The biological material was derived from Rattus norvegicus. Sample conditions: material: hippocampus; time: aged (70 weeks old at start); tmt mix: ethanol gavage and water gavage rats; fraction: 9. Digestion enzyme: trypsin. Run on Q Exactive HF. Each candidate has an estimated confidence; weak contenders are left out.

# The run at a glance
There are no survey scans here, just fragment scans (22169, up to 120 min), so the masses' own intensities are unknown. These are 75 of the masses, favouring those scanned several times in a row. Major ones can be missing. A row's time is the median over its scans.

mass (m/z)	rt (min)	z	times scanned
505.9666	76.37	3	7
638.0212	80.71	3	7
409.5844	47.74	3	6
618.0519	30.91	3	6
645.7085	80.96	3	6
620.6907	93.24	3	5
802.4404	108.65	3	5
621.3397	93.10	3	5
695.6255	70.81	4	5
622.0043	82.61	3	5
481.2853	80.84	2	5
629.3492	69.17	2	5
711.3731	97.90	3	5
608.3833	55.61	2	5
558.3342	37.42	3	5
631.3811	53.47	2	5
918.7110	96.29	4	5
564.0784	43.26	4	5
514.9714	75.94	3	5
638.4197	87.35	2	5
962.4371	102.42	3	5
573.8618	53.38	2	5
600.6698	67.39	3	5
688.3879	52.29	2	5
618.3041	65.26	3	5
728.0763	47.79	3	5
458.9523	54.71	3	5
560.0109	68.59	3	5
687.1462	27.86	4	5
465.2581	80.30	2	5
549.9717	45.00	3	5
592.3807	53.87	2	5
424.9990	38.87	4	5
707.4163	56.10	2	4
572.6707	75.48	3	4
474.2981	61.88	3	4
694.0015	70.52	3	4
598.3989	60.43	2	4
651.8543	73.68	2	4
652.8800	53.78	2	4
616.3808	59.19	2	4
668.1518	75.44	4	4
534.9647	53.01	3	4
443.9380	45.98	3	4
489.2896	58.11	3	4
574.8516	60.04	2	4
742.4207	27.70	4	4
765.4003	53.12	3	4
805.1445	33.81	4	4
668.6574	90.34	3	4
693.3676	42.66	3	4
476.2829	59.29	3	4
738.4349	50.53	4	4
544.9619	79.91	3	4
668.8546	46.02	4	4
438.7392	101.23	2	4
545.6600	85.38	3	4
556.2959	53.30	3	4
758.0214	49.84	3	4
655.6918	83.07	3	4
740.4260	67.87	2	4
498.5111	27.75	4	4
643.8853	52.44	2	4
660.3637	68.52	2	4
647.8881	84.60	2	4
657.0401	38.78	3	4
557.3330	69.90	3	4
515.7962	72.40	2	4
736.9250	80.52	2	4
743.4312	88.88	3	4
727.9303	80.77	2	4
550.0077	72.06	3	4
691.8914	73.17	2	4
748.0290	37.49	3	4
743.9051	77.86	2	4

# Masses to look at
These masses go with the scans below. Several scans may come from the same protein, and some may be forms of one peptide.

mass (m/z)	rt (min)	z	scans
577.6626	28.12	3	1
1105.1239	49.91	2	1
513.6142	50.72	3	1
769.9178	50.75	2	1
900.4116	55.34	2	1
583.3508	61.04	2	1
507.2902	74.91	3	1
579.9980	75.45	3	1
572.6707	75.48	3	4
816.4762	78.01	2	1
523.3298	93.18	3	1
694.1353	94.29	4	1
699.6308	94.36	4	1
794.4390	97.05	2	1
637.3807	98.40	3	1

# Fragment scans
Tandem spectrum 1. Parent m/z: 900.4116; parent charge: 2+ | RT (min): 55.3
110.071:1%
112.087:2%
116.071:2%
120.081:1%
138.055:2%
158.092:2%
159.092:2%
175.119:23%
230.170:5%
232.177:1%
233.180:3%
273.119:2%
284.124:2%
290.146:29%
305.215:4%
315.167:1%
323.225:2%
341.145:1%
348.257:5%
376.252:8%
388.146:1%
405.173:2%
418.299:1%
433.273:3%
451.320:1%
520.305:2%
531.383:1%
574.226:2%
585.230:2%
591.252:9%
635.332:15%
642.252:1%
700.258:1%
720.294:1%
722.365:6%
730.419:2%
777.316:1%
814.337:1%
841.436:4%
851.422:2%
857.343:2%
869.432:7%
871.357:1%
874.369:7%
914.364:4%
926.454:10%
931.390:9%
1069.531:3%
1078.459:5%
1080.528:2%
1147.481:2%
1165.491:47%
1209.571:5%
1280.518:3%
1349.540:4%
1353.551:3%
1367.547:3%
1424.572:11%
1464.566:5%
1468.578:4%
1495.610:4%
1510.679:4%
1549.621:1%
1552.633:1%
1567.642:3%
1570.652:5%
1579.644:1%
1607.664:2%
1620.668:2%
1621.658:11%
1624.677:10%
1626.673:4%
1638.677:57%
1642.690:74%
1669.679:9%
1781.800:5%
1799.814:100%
Possible peptides: {"[TMTpro]-AGSDSFGPGEWDDR": "high, 99%"}
Matched peaks: {"y1": 175.12, "y2": 290.15, "y3": 405.17, "y4": 591.25, "y5": 720.29, "y6": 777.32, "y7": 874.37, "y8": 931.39, "y9": 1078.46, "y10": 1165.49, "y11": 1280.52, "y12": 1367.55, "y13": 1424.57, "b1": 376.25, "b2": 433.27, "b3": 520.31, "b4": 635.33, "b5": 722.37, "b6": 869.43, "b7": 926.45, "b9": 1080.53, "b10": 1209.57, "b12": 1510.68, "y1-NH3": 158.09, "y2-NH3": 273.12, "y3-NH3": 388.15, "y4-NH3": 574.23, "y7-NH3": 857.34, "y8-NH3": 914.36, "y10-H2O": 1147.48, "y12-H2O": 1349.54, "b6-H2O": 851.42, "a1": 348.26, "a6": 841.44, "precursor": 1799.81, "PGE internal": 284.12, "GPGE internal": 341.15, "PGEWD internal": 585.23, "PGEWDD internal": 700.26, "imm(R-NH3)": 112.09, "imm(F)": 120.08, "imm(W)": 159.09, "cleaved tag": 305.22}

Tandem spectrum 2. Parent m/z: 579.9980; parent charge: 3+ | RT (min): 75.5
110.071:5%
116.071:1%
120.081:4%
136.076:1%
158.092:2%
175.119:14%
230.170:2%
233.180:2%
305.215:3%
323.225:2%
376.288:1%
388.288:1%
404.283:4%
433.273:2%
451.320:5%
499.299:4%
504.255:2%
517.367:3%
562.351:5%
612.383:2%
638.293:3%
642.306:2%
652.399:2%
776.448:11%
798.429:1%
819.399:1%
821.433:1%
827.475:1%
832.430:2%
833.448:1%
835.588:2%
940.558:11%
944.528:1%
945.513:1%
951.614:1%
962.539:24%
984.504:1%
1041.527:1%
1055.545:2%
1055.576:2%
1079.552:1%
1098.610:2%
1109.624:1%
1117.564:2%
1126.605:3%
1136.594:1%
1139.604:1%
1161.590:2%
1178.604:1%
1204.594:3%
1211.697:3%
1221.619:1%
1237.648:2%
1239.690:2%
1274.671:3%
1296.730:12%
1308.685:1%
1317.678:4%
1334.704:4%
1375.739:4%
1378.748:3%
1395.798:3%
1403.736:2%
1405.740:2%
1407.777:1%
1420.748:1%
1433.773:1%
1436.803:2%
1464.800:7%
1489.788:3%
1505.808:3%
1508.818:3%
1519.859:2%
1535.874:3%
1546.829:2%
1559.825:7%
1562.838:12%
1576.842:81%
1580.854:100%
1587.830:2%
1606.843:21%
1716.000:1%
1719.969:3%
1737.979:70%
Possible peptides: {"[TMTpro]-VLSGDLSQLPAGVR with a sodium ion in place of a proton (+21.982 Da) (unlocalised)": "low, 40%", "anything else": "low, 60%"}
Matched peaks: {"y1": 175.12, "y5": 499.30, "y6": 612.38, "y8": 827.48, "y9": 940.56, "y12": 1221.62, "y13": 1334.70, "b1": 404.28, "b2": 517.37, "b5": 798.43, "b8": 1126.61, "b9": 1239.69, "b11": 1407.78, "b12": 1464.80, "y1-NH3": 158.09, "y11-NH3": 1117.56, "y12-NH3": 1204.59, "y13-NH3": 1317.68, "b13-NH3": 1546.83, "a1": 376.29, "a8": 1098.61, "a9": 1211.70, "a12": 1436.80, "precursor": 1737.98, "cleaved tag": 305.22}

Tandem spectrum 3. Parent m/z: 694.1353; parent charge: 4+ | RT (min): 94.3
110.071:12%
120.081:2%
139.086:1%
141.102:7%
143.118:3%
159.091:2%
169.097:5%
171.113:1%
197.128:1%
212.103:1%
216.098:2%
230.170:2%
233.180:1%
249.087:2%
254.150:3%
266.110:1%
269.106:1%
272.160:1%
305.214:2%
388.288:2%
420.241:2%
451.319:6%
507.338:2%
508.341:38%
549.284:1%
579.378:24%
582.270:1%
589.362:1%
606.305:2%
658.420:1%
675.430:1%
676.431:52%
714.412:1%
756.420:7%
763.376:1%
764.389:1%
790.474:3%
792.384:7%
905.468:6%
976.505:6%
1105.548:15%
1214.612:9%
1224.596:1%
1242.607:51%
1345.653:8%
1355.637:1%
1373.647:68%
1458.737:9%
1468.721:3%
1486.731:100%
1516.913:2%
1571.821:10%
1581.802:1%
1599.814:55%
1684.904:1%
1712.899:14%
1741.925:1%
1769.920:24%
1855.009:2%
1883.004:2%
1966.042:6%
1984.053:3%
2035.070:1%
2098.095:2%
Possible peptides: {"[TMTpro]-DEGWLAEHMLILGITNPAGK[TMTpro]": "high, 99%"}
Matched peaks: {"y1": 451.32, "y2": 508.34, "y3": 579.38, "y4": 676.43, "y5": 790.47, "b1": 420.24, "b2": 549.28, "b3": 606.31, "b4": 792.38, "b5": 905.47, "b6": 976.51, "b7": 1105.55, "b8": 1242.61, "b9": 1373.65, "b10": 1486.73, "b11": 1599.81, "b12": 1712.90, "b13": 1769.92, "b14": 1883.00, "b15": 1984.05, "b16": 2098.10, "y4-H2O": 658.42, "b8-H2O": 1224.60, "b9-H2O": 1355.64, "b10-H2O": 1468.72, "b11-H2O": 1581.80, "b15-H2O": 1966.04, "a4": 764.39, "a8": 1214.61, "a9": 1345.65, "a10": 1458.74, "a11": 1571.82, "a12": 1684.90, "a13": 1741.93, "a14": 1855.01, "PA-CO internal": 141.10, "LG-CO internal": 143.12, "PA internal": 169.10, "LG internal": 171.11, "NP internal": 212.10, "TN internal": 216.10, "GIT-H2O internal": 254.15, "HM internal": 269.11, "GIT internal": 272.16, "imm(H)": 110.07, "imm(W)": 159.09, "cleaved tag": 305.21}

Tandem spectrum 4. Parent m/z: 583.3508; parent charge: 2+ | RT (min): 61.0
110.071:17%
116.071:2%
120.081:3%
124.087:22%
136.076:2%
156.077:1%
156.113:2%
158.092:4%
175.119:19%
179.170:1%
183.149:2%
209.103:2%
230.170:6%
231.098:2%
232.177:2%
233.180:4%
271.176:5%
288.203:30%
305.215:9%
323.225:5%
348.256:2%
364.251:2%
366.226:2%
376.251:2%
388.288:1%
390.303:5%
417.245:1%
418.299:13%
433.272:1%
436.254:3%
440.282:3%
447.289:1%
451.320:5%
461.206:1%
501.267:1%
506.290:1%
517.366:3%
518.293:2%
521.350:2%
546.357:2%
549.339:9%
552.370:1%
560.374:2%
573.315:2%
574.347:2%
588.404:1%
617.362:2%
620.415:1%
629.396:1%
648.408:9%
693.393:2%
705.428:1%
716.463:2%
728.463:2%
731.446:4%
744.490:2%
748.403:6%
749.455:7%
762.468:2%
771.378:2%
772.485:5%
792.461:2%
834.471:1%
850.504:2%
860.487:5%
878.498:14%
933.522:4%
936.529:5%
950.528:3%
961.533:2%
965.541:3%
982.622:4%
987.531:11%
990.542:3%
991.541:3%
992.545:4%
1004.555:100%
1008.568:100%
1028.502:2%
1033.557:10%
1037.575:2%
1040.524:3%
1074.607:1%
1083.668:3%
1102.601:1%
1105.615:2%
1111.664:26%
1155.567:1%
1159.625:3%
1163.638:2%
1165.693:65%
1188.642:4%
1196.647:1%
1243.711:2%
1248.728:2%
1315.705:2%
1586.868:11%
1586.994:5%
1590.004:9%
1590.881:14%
Possible peptides: {"[TMTpro]-LMVTEIR": "high, 99%"}
Matched peaks: {"y1": 175.12, "y2": 288.20, "y3": 417.25, "y4": 518.29, "y5": 617.36, "y6": 748.40, "b1": 418.30, "b2": 549.34, "b3": 648.41, "b4": 749.46, "b5": 878.50, "y1-NH3": 158.09, "y2-NH3": 271.18, "y4-NH3": 501.27, "b4-H2O": 731.45, "b5-H2O": 860.49, "a1": 390.30, "a3": 620.42, "a5": 850.50, "precursor-H2O²⁺": 574.35, "precursor": 1165.69, "MVTE internal": 461.21, "cleaved tag": 305.22}

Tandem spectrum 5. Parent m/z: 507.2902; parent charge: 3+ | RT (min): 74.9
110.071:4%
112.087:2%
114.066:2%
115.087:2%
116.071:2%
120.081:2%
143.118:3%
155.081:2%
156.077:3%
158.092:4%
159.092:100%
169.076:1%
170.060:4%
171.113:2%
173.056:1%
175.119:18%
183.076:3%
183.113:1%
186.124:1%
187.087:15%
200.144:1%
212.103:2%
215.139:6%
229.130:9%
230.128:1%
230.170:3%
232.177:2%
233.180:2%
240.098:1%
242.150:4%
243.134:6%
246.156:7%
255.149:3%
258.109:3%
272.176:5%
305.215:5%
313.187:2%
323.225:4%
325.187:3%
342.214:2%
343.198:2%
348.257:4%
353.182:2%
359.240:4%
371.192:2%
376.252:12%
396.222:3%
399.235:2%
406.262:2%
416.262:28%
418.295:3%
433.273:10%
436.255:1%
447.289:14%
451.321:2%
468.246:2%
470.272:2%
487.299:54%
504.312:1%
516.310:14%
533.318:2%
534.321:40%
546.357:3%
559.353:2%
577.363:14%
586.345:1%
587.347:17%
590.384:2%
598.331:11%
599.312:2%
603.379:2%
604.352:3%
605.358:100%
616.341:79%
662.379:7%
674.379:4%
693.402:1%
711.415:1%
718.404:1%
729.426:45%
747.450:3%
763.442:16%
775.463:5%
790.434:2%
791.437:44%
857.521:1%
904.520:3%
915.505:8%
Possible peptides: {"[TMTpro]-AASAWLEAGLAR": "high, 99%"}
Matched peaks: {"y1": 175.12, "y2": 246.16, "y3": 359.24, "y4": 416.26, "y5": 487.30, "y6": 616.34, "y7": 729.43, "y8": 915.51, "b1": 376.25, "b2": 447.29, "b3": 534.32, "b4": 605.36, "b5": 791.44, "b6": 904.52, "y1-NH3": 158.09, "y2-NH3": 229.13, "y3-NH3": 342.21, "y4-NH3": 399.24, "y5-NH3": 470.27, "y6-H2O": 598.33, "y6-NH3": 599.31, "y7-H2O": 711.42, "b3-H2O": 516.31, "b4-H2O": 587.35, "a1": 348.26, "a4": 577.36, "a5": 763.44, "GL-CO internal": 143.12, "GL internal": 171.11, "LE-CO internal": 215.14, "EAG-H2O internal": 240.10, "AGL internal": 242.15, "LE internal": 243.13, "EAG internal": 258.11, "AGLA internal": 313.19, "LEAG internal": 371.19, "imm(R-NH3)": 112.09, "imm(W)": 159.09, "cleaved tag": 305.22}

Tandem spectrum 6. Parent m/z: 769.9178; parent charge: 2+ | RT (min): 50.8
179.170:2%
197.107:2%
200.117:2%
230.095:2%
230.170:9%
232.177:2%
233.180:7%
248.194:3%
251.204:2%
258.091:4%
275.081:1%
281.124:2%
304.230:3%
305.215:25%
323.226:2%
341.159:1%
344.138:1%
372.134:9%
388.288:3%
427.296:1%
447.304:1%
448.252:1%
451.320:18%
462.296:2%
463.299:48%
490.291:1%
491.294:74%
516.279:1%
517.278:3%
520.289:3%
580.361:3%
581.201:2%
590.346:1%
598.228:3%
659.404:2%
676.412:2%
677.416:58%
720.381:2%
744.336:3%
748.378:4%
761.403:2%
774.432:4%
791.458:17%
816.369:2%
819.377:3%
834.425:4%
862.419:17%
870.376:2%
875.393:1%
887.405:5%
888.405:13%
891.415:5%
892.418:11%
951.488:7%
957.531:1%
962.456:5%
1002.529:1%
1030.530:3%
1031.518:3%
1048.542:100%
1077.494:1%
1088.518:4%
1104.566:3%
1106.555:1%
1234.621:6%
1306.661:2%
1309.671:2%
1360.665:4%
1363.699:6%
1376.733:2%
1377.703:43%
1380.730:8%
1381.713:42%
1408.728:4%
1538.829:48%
Possible peptides: {"[TMTpro]-WPC[Carbamidomethyl]NPEK[TMTpro]": "high, 99%"}
Matched peaks: {"y1": 451.32, "y2": 580.36, "y3": 677.42, "y4": 791.46, "y5": 951.49, "y6": 1048.54, "b1": 491.29, "b3": 748.38, "b4": 862.42, "b6": 1088.52, "y3-H2O": 659.40, "y4-NH3": 774.43, "y6-H2O": 1030.53, "y6-NH3": 1031.52, "a1": 463.30, "a3": 720.38, "a4": 834.43, "precursor-NH3²⁺": 761.40, "precursor": 1538.83, "PC[Carbamidomethyl]-CO internal": 230.10, "PC[Carbamidomethyl] internal": 258.09, "C[Carbamidomethyl]N internal": 275.08, "PC[Carbamidomethyl]N internal": 372.13, "PC[Carbamidomethyl]NPE internal": 598.23, "cleaved tag": 305.22}

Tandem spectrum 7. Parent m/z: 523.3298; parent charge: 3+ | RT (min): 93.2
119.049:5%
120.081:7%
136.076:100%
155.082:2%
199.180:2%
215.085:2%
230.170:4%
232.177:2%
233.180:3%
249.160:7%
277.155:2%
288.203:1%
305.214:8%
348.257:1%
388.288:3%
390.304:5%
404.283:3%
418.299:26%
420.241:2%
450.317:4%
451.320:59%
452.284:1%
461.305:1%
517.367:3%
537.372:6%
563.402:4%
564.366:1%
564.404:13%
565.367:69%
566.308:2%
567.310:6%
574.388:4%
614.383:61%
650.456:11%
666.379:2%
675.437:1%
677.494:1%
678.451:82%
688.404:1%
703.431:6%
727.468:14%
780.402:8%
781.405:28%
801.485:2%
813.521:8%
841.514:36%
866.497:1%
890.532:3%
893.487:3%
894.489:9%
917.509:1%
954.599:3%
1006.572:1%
Possible peptides: {"[TMTpro]-LFIYLYK[TMTpro]": "high, 98%"}
Matched peaks: {"y1": 451.32, "y2": 614.38, "y3": 727.47, "y4": 890.53, "b1": 418.30, "b2": 565.37, "b3": 678.45, "b4": 841.51, "b5": 954.60, "a1": 390.30, "a2": 537.37, "a3": 650.46, "a4": 813.52, "IY-CO internal": 249.16, "IY internal": 277.16, "imm(F)": 120.08, "imm(Y)": 136.08, "cleaved tag": 305.21}

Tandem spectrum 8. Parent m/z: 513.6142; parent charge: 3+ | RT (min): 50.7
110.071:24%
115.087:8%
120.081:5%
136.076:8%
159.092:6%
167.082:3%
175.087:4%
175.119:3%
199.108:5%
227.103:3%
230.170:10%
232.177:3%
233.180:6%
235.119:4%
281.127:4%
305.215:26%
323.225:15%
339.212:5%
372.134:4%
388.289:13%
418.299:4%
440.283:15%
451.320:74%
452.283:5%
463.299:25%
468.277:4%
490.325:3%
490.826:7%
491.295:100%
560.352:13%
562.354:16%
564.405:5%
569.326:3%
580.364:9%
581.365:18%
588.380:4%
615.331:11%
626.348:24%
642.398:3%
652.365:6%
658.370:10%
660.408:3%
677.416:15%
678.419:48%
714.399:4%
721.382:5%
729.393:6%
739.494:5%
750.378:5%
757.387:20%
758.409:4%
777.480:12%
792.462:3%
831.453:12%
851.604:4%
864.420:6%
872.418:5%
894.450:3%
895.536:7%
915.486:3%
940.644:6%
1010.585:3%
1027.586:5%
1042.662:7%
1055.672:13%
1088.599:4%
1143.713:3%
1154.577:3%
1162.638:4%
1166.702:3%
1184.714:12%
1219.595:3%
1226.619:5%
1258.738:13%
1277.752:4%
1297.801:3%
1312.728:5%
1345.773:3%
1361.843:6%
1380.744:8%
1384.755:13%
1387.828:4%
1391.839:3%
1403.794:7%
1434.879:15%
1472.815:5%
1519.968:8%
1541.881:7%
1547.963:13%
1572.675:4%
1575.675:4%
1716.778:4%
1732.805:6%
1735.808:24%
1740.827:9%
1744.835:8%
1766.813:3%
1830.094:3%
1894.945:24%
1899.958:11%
Same neutral mass as scan 6, at another charge and at about the same time. Shared peaks include scan 6's b1, y1, y2 and y3.
Possible peptides: {"[TMTpro]-WPC[Carbamidomethyl]NPEK[TMTpro]": "medium, 75%", "anything else": "very low, 25%"}
Matched peaks: {"y1": 451.32, "y2": 580.36, "y3": 677.42, "y3²⁺": 339.21, "b1": 491.30, "y2-H2O": 562.35, "a1": 463.30, "a2": 560.35, "PC[Carbamidomethyl]N internal": 372.13, "imm(W)": 159.09, "cleaved tag": 305.22}

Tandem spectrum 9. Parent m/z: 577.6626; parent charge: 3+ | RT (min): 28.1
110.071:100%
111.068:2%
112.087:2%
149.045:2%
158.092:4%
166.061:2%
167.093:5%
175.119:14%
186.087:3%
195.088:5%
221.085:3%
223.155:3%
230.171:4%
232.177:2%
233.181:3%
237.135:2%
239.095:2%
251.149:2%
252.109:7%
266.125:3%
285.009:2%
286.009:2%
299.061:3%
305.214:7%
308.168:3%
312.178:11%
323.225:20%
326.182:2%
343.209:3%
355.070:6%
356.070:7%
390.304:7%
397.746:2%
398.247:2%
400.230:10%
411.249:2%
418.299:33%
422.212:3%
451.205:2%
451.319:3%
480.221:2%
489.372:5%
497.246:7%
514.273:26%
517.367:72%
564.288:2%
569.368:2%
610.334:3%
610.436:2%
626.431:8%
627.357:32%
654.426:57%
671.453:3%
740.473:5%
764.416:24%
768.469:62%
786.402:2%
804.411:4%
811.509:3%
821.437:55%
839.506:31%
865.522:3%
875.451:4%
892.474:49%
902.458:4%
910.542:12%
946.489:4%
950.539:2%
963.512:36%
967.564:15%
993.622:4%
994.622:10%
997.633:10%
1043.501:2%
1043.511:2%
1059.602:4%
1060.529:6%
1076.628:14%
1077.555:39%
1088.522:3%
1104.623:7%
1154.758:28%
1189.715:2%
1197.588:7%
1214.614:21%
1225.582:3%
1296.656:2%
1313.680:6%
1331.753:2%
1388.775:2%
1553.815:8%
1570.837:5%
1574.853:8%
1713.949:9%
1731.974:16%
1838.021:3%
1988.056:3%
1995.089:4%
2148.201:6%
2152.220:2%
Possible peptides: {"[TMTpro]-LVHNAAGHLNGPAR": "high, 99%"}
Matched peaks: {"y1": 175.12, "y3": 343.21, "y4": 400.23, "y5": 514.27, "y6": 627.36, "y7": 764.42, "y8": 821.44, "y9": 892.47, "y10": 963.51, "y11": 1077.56, "y12": 1214.61, "y13": 1313.68, "b1": 418.30, "b2": 517.37, "b3": 654.43, "b4": 768.47, "b5": 839.51, "b6": 910.54, "b7": 967.56, "b8": 1104.62, "b10": 1331.75, "b11": 1388.78, "y1-NH3": 158.09, "y3-NH3": 326.18, "y5-NH3": 497.25, "y6-NH3": 610.33, "y8-NH3": 804.41, "y9-NH3": 875.45, "y10-NH3": 946.49, "y11-NH3": 1060.53, "y12-NH3": 1197.59, "y13-NH3": 1296.66, "b5-H2O²⁺": 411.25, "b7-NH3": 950.54, "a1": 390.30, "a2": 489.37, "a3": 626.43, "a4": 740.47, "a5": 811.51, "a8": 1076.63, "GH-CO internal": 167.09, "NA internal": 186.09, "GH internal": 195.09, "HL-CO internal": 223.16, "VH internal": 237.14, "HL internal": 251.15, "HN internal": 252.11, "AGH internal": 266.13, "VHNA internal": 422.21, "imm(H)": 110.07, "imm(R-NH3)": 112.09, "cleaved tag": 305.21}

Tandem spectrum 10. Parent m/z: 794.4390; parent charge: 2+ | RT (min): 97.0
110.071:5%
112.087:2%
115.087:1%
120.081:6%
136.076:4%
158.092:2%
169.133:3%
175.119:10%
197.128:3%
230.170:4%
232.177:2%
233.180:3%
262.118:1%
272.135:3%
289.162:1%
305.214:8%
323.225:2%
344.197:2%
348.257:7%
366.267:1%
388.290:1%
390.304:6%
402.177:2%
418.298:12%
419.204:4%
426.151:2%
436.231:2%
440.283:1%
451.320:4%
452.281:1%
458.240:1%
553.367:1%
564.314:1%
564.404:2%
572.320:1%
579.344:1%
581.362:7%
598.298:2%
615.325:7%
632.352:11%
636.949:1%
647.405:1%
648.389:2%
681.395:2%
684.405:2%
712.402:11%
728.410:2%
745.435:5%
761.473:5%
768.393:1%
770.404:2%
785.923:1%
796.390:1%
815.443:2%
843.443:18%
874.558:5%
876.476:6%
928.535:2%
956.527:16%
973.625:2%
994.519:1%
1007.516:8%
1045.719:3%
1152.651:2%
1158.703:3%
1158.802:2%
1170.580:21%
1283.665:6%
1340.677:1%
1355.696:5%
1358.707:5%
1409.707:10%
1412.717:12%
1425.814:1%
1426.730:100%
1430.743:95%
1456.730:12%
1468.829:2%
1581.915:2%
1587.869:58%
Possible peptides: {"[TMTpro]-LYMMLPVFNR": "high, 99%"}
Matched peaks: {"y1": 175.12, "y2": 289.16, "y3": 436.23, "y5": 632.35, "y6": 745.44, "y7": 876.48, "y8": 1007.52, "y9": 1170.58, "b1": 418.30, "b2": 581.36, "b3": 712.40, "b4": 843.44, "b5": 956.53, "b7": 1152.65, "y1-NH3": 158.09, "y2-NH3": 272.14, "y3-NH3": 419.20, "y5-NH3": 615.33, "y6-NH3": 728.41, "a1": 390.30, "a2": 553.37, "a3": 684.41, "a4": 815.44, "a5": 928.54, "precursor-NH3²⁺": 785.92, "precursor": 1587.87, "PVF internal": 344.20, "YMM internal": 426.15, "PVFN internal": 458.24, "imm(R-NH3)": 112.09, "imm(F)": 120.08, "imm(Y)": 136.08, "cleaved tag": 305.21}

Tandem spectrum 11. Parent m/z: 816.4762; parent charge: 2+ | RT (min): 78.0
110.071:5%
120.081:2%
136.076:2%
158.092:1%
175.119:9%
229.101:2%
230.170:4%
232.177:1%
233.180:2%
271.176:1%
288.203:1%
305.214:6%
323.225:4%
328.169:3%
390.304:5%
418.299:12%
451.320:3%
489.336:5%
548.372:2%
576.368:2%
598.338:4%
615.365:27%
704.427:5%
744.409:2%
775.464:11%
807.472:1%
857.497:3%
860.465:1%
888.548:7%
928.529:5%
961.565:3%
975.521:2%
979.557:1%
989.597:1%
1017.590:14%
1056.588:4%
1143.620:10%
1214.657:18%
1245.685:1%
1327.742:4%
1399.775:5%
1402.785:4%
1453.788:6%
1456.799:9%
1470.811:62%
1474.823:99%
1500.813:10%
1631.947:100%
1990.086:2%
Possible peptides: {"[TMTpro]-LASQALEPMVLR": "high, 99%"}
Matched peaks: {"y1": 175.12, "y2": 288.20, "y5": 615.37, "y6": 744.41, "y7": 857.50, "y8": 928.53, "y9": 1056.59, "y10": 1143.62, "y11": 1214.66, "b1": 418.30, "b2": 489.34, "b3": 576.37, "b4": 704.43, "b5": 775.46, "b6": 888.55, "b7": 1017.59, "b9": 1245.69, "y1-NH3": 158.09, "y2-NH3": 271.18, "y5-NH3": 598.34, "a1": 390.30, "a3": 548.37, "a7": 989.60, "precursor-H2O²⁺": 807.47, "precursor": 1631.95, "PMV internal": 328.17, "cleaved tag": 305.21}

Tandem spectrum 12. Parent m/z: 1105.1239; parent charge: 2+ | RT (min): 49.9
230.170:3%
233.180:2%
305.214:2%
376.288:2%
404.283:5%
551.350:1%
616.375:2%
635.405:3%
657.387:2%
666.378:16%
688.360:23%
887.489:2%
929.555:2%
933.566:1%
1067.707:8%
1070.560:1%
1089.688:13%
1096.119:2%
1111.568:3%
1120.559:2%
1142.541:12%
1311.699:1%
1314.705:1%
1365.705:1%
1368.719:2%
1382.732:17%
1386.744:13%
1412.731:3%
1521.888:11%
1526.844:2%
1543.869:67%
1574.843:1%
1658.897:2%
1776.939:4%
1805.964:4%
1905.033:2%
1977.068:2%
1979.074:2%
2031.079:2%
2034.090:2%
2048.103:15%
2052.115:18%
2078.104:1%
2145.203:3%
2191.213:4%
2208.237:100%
Possible peptides: {"[TMTpro]-VFDPQNDK[TMTpro]PSK[TMTpro] plus a sodium ion in place of a proton (+21.982 Da), site not determined": "fairly high, 90%"}
Matched peaks: {"y3": 635.41, "y4": 1067.71, "y8": 1543.87, "y9": 1658.90, "y10": 1805.96, "b1": 404.28, "b2": 551.35, "b3": 666.38, "b7": 1142.54, "b8": 1574.84, "y8-NH3": 1526.84, "a1": 376.29, "precursor-H2O²⁺": 1096.12, "cleaved tag": 305.21}

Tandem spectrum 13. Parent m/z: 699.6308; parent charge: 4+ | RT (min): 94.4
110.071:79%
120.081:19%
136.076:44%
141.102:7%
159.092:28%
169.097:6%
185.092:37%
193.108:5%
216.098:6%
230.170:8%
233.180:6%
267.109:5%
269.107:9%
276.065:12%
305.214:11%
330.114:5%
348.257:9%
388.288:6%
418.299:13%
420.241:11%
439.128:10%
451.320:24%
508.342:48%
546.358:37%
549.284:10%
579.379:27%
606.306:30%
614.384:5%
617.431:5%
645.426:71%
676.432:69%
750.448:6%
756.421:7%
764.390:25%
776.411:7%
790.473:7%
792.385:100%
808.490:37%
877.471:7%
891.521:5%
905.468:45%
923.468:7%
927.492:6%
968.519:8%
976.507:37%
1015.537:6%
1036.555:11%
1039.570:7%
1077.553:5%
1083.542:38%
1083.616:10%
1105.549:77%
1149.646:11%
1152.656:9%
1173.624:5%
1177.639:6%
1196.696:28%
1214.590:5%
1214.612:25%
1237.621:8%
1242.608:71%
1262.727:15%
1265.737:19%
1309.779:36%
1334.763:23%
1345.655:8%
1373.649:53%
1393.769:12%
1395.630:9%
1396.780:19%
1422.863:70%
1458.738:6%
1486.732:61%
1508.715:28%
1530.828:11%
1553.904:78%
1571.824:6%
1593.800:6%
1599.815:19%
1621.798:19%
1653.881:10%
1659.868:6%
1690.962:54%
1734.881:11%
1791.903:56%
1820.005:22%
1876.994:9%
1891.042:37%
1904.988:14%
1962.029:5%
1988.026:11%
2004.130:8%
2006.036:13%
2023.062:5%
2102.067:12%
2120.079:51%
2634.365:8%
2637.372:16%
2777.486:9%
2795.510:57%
Possible peptides: unassigned

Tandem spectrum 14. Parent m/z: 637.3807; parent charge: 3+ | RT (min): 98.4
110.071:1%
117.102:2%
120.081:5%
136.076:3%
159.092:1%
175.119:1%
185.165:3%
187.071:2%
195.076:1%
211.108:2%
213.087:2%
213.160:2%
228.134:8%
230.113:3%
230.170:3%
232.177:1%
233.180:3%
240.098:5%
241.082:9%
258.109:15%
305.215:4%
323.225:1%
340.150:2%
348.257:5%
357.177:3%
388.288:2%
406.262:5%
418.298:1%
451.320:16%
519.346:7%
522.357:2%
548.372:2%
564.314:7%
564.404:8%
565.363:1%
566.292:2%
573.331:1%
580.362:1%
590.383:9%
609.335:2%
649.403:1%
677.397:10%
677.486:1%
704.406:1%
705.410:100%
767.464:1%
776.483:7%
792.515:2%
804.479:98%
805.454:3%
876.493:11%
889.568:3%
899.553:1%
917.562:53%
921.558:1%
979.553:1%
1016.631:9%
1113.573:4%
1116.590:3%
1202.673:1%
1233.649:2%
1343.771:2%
Possible peptides: {"[TMTpro]-MAGLQALEDIIK[TMTpro]": "fairly high, 90%"}
Matched peaks: {"y1": 451.32, "y2": 564.40, "y3": 677.49, "y4": 792.52, "y5": 921.56, "b3": 564.31, "b4": 677.40, "b5": 805.45, "b6": 876.49, "b9": 1233.65, "y6-H2O": 1016.63, "a4": 649.40, "cleaved tag": 305.22}

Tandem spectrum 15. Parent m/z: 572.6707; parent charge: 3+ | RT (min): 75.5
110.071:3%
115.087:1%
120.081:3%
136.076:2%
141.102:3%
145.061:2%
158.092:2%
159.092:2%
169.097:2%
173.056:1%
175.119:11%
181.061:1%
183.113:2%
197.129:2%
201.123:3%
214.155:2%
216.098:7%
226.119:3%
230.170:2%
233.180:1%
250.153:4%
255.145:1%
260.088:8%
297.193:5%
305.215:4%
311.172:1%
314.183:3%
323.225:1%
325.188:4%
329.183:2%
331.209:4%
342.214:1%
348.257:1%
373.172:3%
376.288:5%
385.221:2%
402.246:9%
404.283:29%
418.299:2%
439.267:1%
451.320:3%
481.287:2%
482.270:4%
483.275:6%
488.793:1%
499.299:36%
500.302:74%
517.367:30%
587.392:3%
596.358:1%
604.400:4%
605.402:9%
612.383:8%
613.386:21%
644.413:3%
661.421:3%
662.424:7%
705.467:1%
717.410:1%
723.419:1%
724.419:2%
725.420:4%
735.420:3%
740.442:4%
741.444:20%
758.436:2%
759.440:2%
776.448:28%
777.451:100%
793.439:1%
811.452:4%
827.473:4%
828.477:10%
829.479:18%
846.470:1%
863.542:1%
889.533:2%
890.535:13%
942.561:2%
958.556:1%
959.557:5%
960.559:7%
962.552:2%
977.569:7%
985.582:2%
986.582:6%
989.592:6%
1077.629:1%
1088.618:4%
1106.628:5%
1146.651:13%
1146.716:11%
Possible peptides: {"[TMTpro]-VLSGDLSQLPAGVR": "high, 99%"}
Matched peaks: {"y1": 175.12, "y3": 331.21, "y4": 402.25, "y5": 499.30, "y5²⁺": 250.15, "y6": 612.38, "y7": 740.44, "y8": 827.47, "b1": 404.28, "b2": 517.37, "b3": 604.40, "b4": 661.42, "b5": 776.45, "b6": 889.53, "y1-NH3": 158.09, "y3-NH3": 314.18, "y4-NH3": 385.22, "y5-NH3": 482.27, "y7-NH3": 723.42, "b5-H2O": 758.44, "b7-H2O": 958.56, "a1": 376.29, "PAG internal": 226.12, "SGD internal": 260.09, "LSQ-H2O internal": 311.17, "PAGV internal": 325.19, "LSQ internal": 329.18, "LSGD internal": 373.17, "cleaved tag": 305.22}

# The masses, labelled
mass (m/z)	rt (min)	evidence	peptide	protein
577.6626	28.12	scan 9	[TMTpro]-LVHNAAGHLNGPAR	Wdfy3
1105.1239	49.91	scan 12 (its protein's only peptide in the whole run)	[TMTpro]-VFDPQNDK[TMTpro]PSK[TMTpro] + a sodium ion in place of a proton (+21.982 Da) (site open)	Actin-related protein 2/3 complex subunit 3 (A6J198) (rests on one peptide)
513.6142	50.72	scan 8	[TMTpro]-WPC[Carbamidomethyl]NPEK[TMTpro] (uncertain)	Pck2, if the peptide is right
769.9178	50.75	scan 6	[TMTpro]-WPC[Carbamidomethyl]NPEK[TMTpro]	Pck2
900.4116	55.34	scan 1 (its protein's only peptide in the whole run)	[TMTpro]-AGSDSFGPGEWDDR	Tmbim1 (rests on one peptide)
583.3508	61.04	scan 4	[TMTpro]-LMVTEIR	Wdfy3
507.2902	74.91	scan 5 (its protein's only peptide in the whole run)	[TMTpro]-AASAWLEAGLAR	Ptpmt1 (rests on one peptide)
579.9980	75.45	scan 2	[TMTpro]-VLSGDLSQLPAGVR and a sodium ion in place of a proton (+21.982 Da), position not fixed by the fragments (only a guess)	Pck2, if the peptide is right
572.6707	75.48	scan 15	[TMTpro]-VLSGDLSQLPAGVR	Pck2
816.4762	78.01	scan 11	[TMTpro]-LASQALEPMVLR	Wdfy3
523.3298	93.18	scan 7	[TMTpro]-LFIYLYK[TMTpro]	Wdfy3
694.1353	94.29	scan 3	[TMTpro]-DEGWLAEHMLILGITNPAGK[TMTpro]	Pck2
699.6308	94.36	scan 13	unknown	-
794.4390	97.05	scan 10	[TMTpro]-LYMMLPVFNR	Wdfy3
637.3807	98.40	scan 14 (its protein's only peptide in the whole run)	[TMTpro]-MAGLQALEDIIK[TMTpro]	Heatr5b (rests on one peptide)

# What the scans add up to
- Scans 3, 6 and 15: 3 peptides of Phosphoenolpyruvate carboxykinase [GTP], mitochondrial (Pck2, F1LQJ7). These scans cover residues 59-72, 255-261 and 302-321 of its 667 residues. Scans 2 and 8 may belong here too.
- Scans 4, 7, 9, 10 and 11: 5 peptides of WD repeat and FYVE domain-containing protein 3 (Wdfy3, A0A8I6A7K7). These scans cover residues 51-60, 87-93, 768-774, 930-941 and 1368-1381 of its 3525 residues.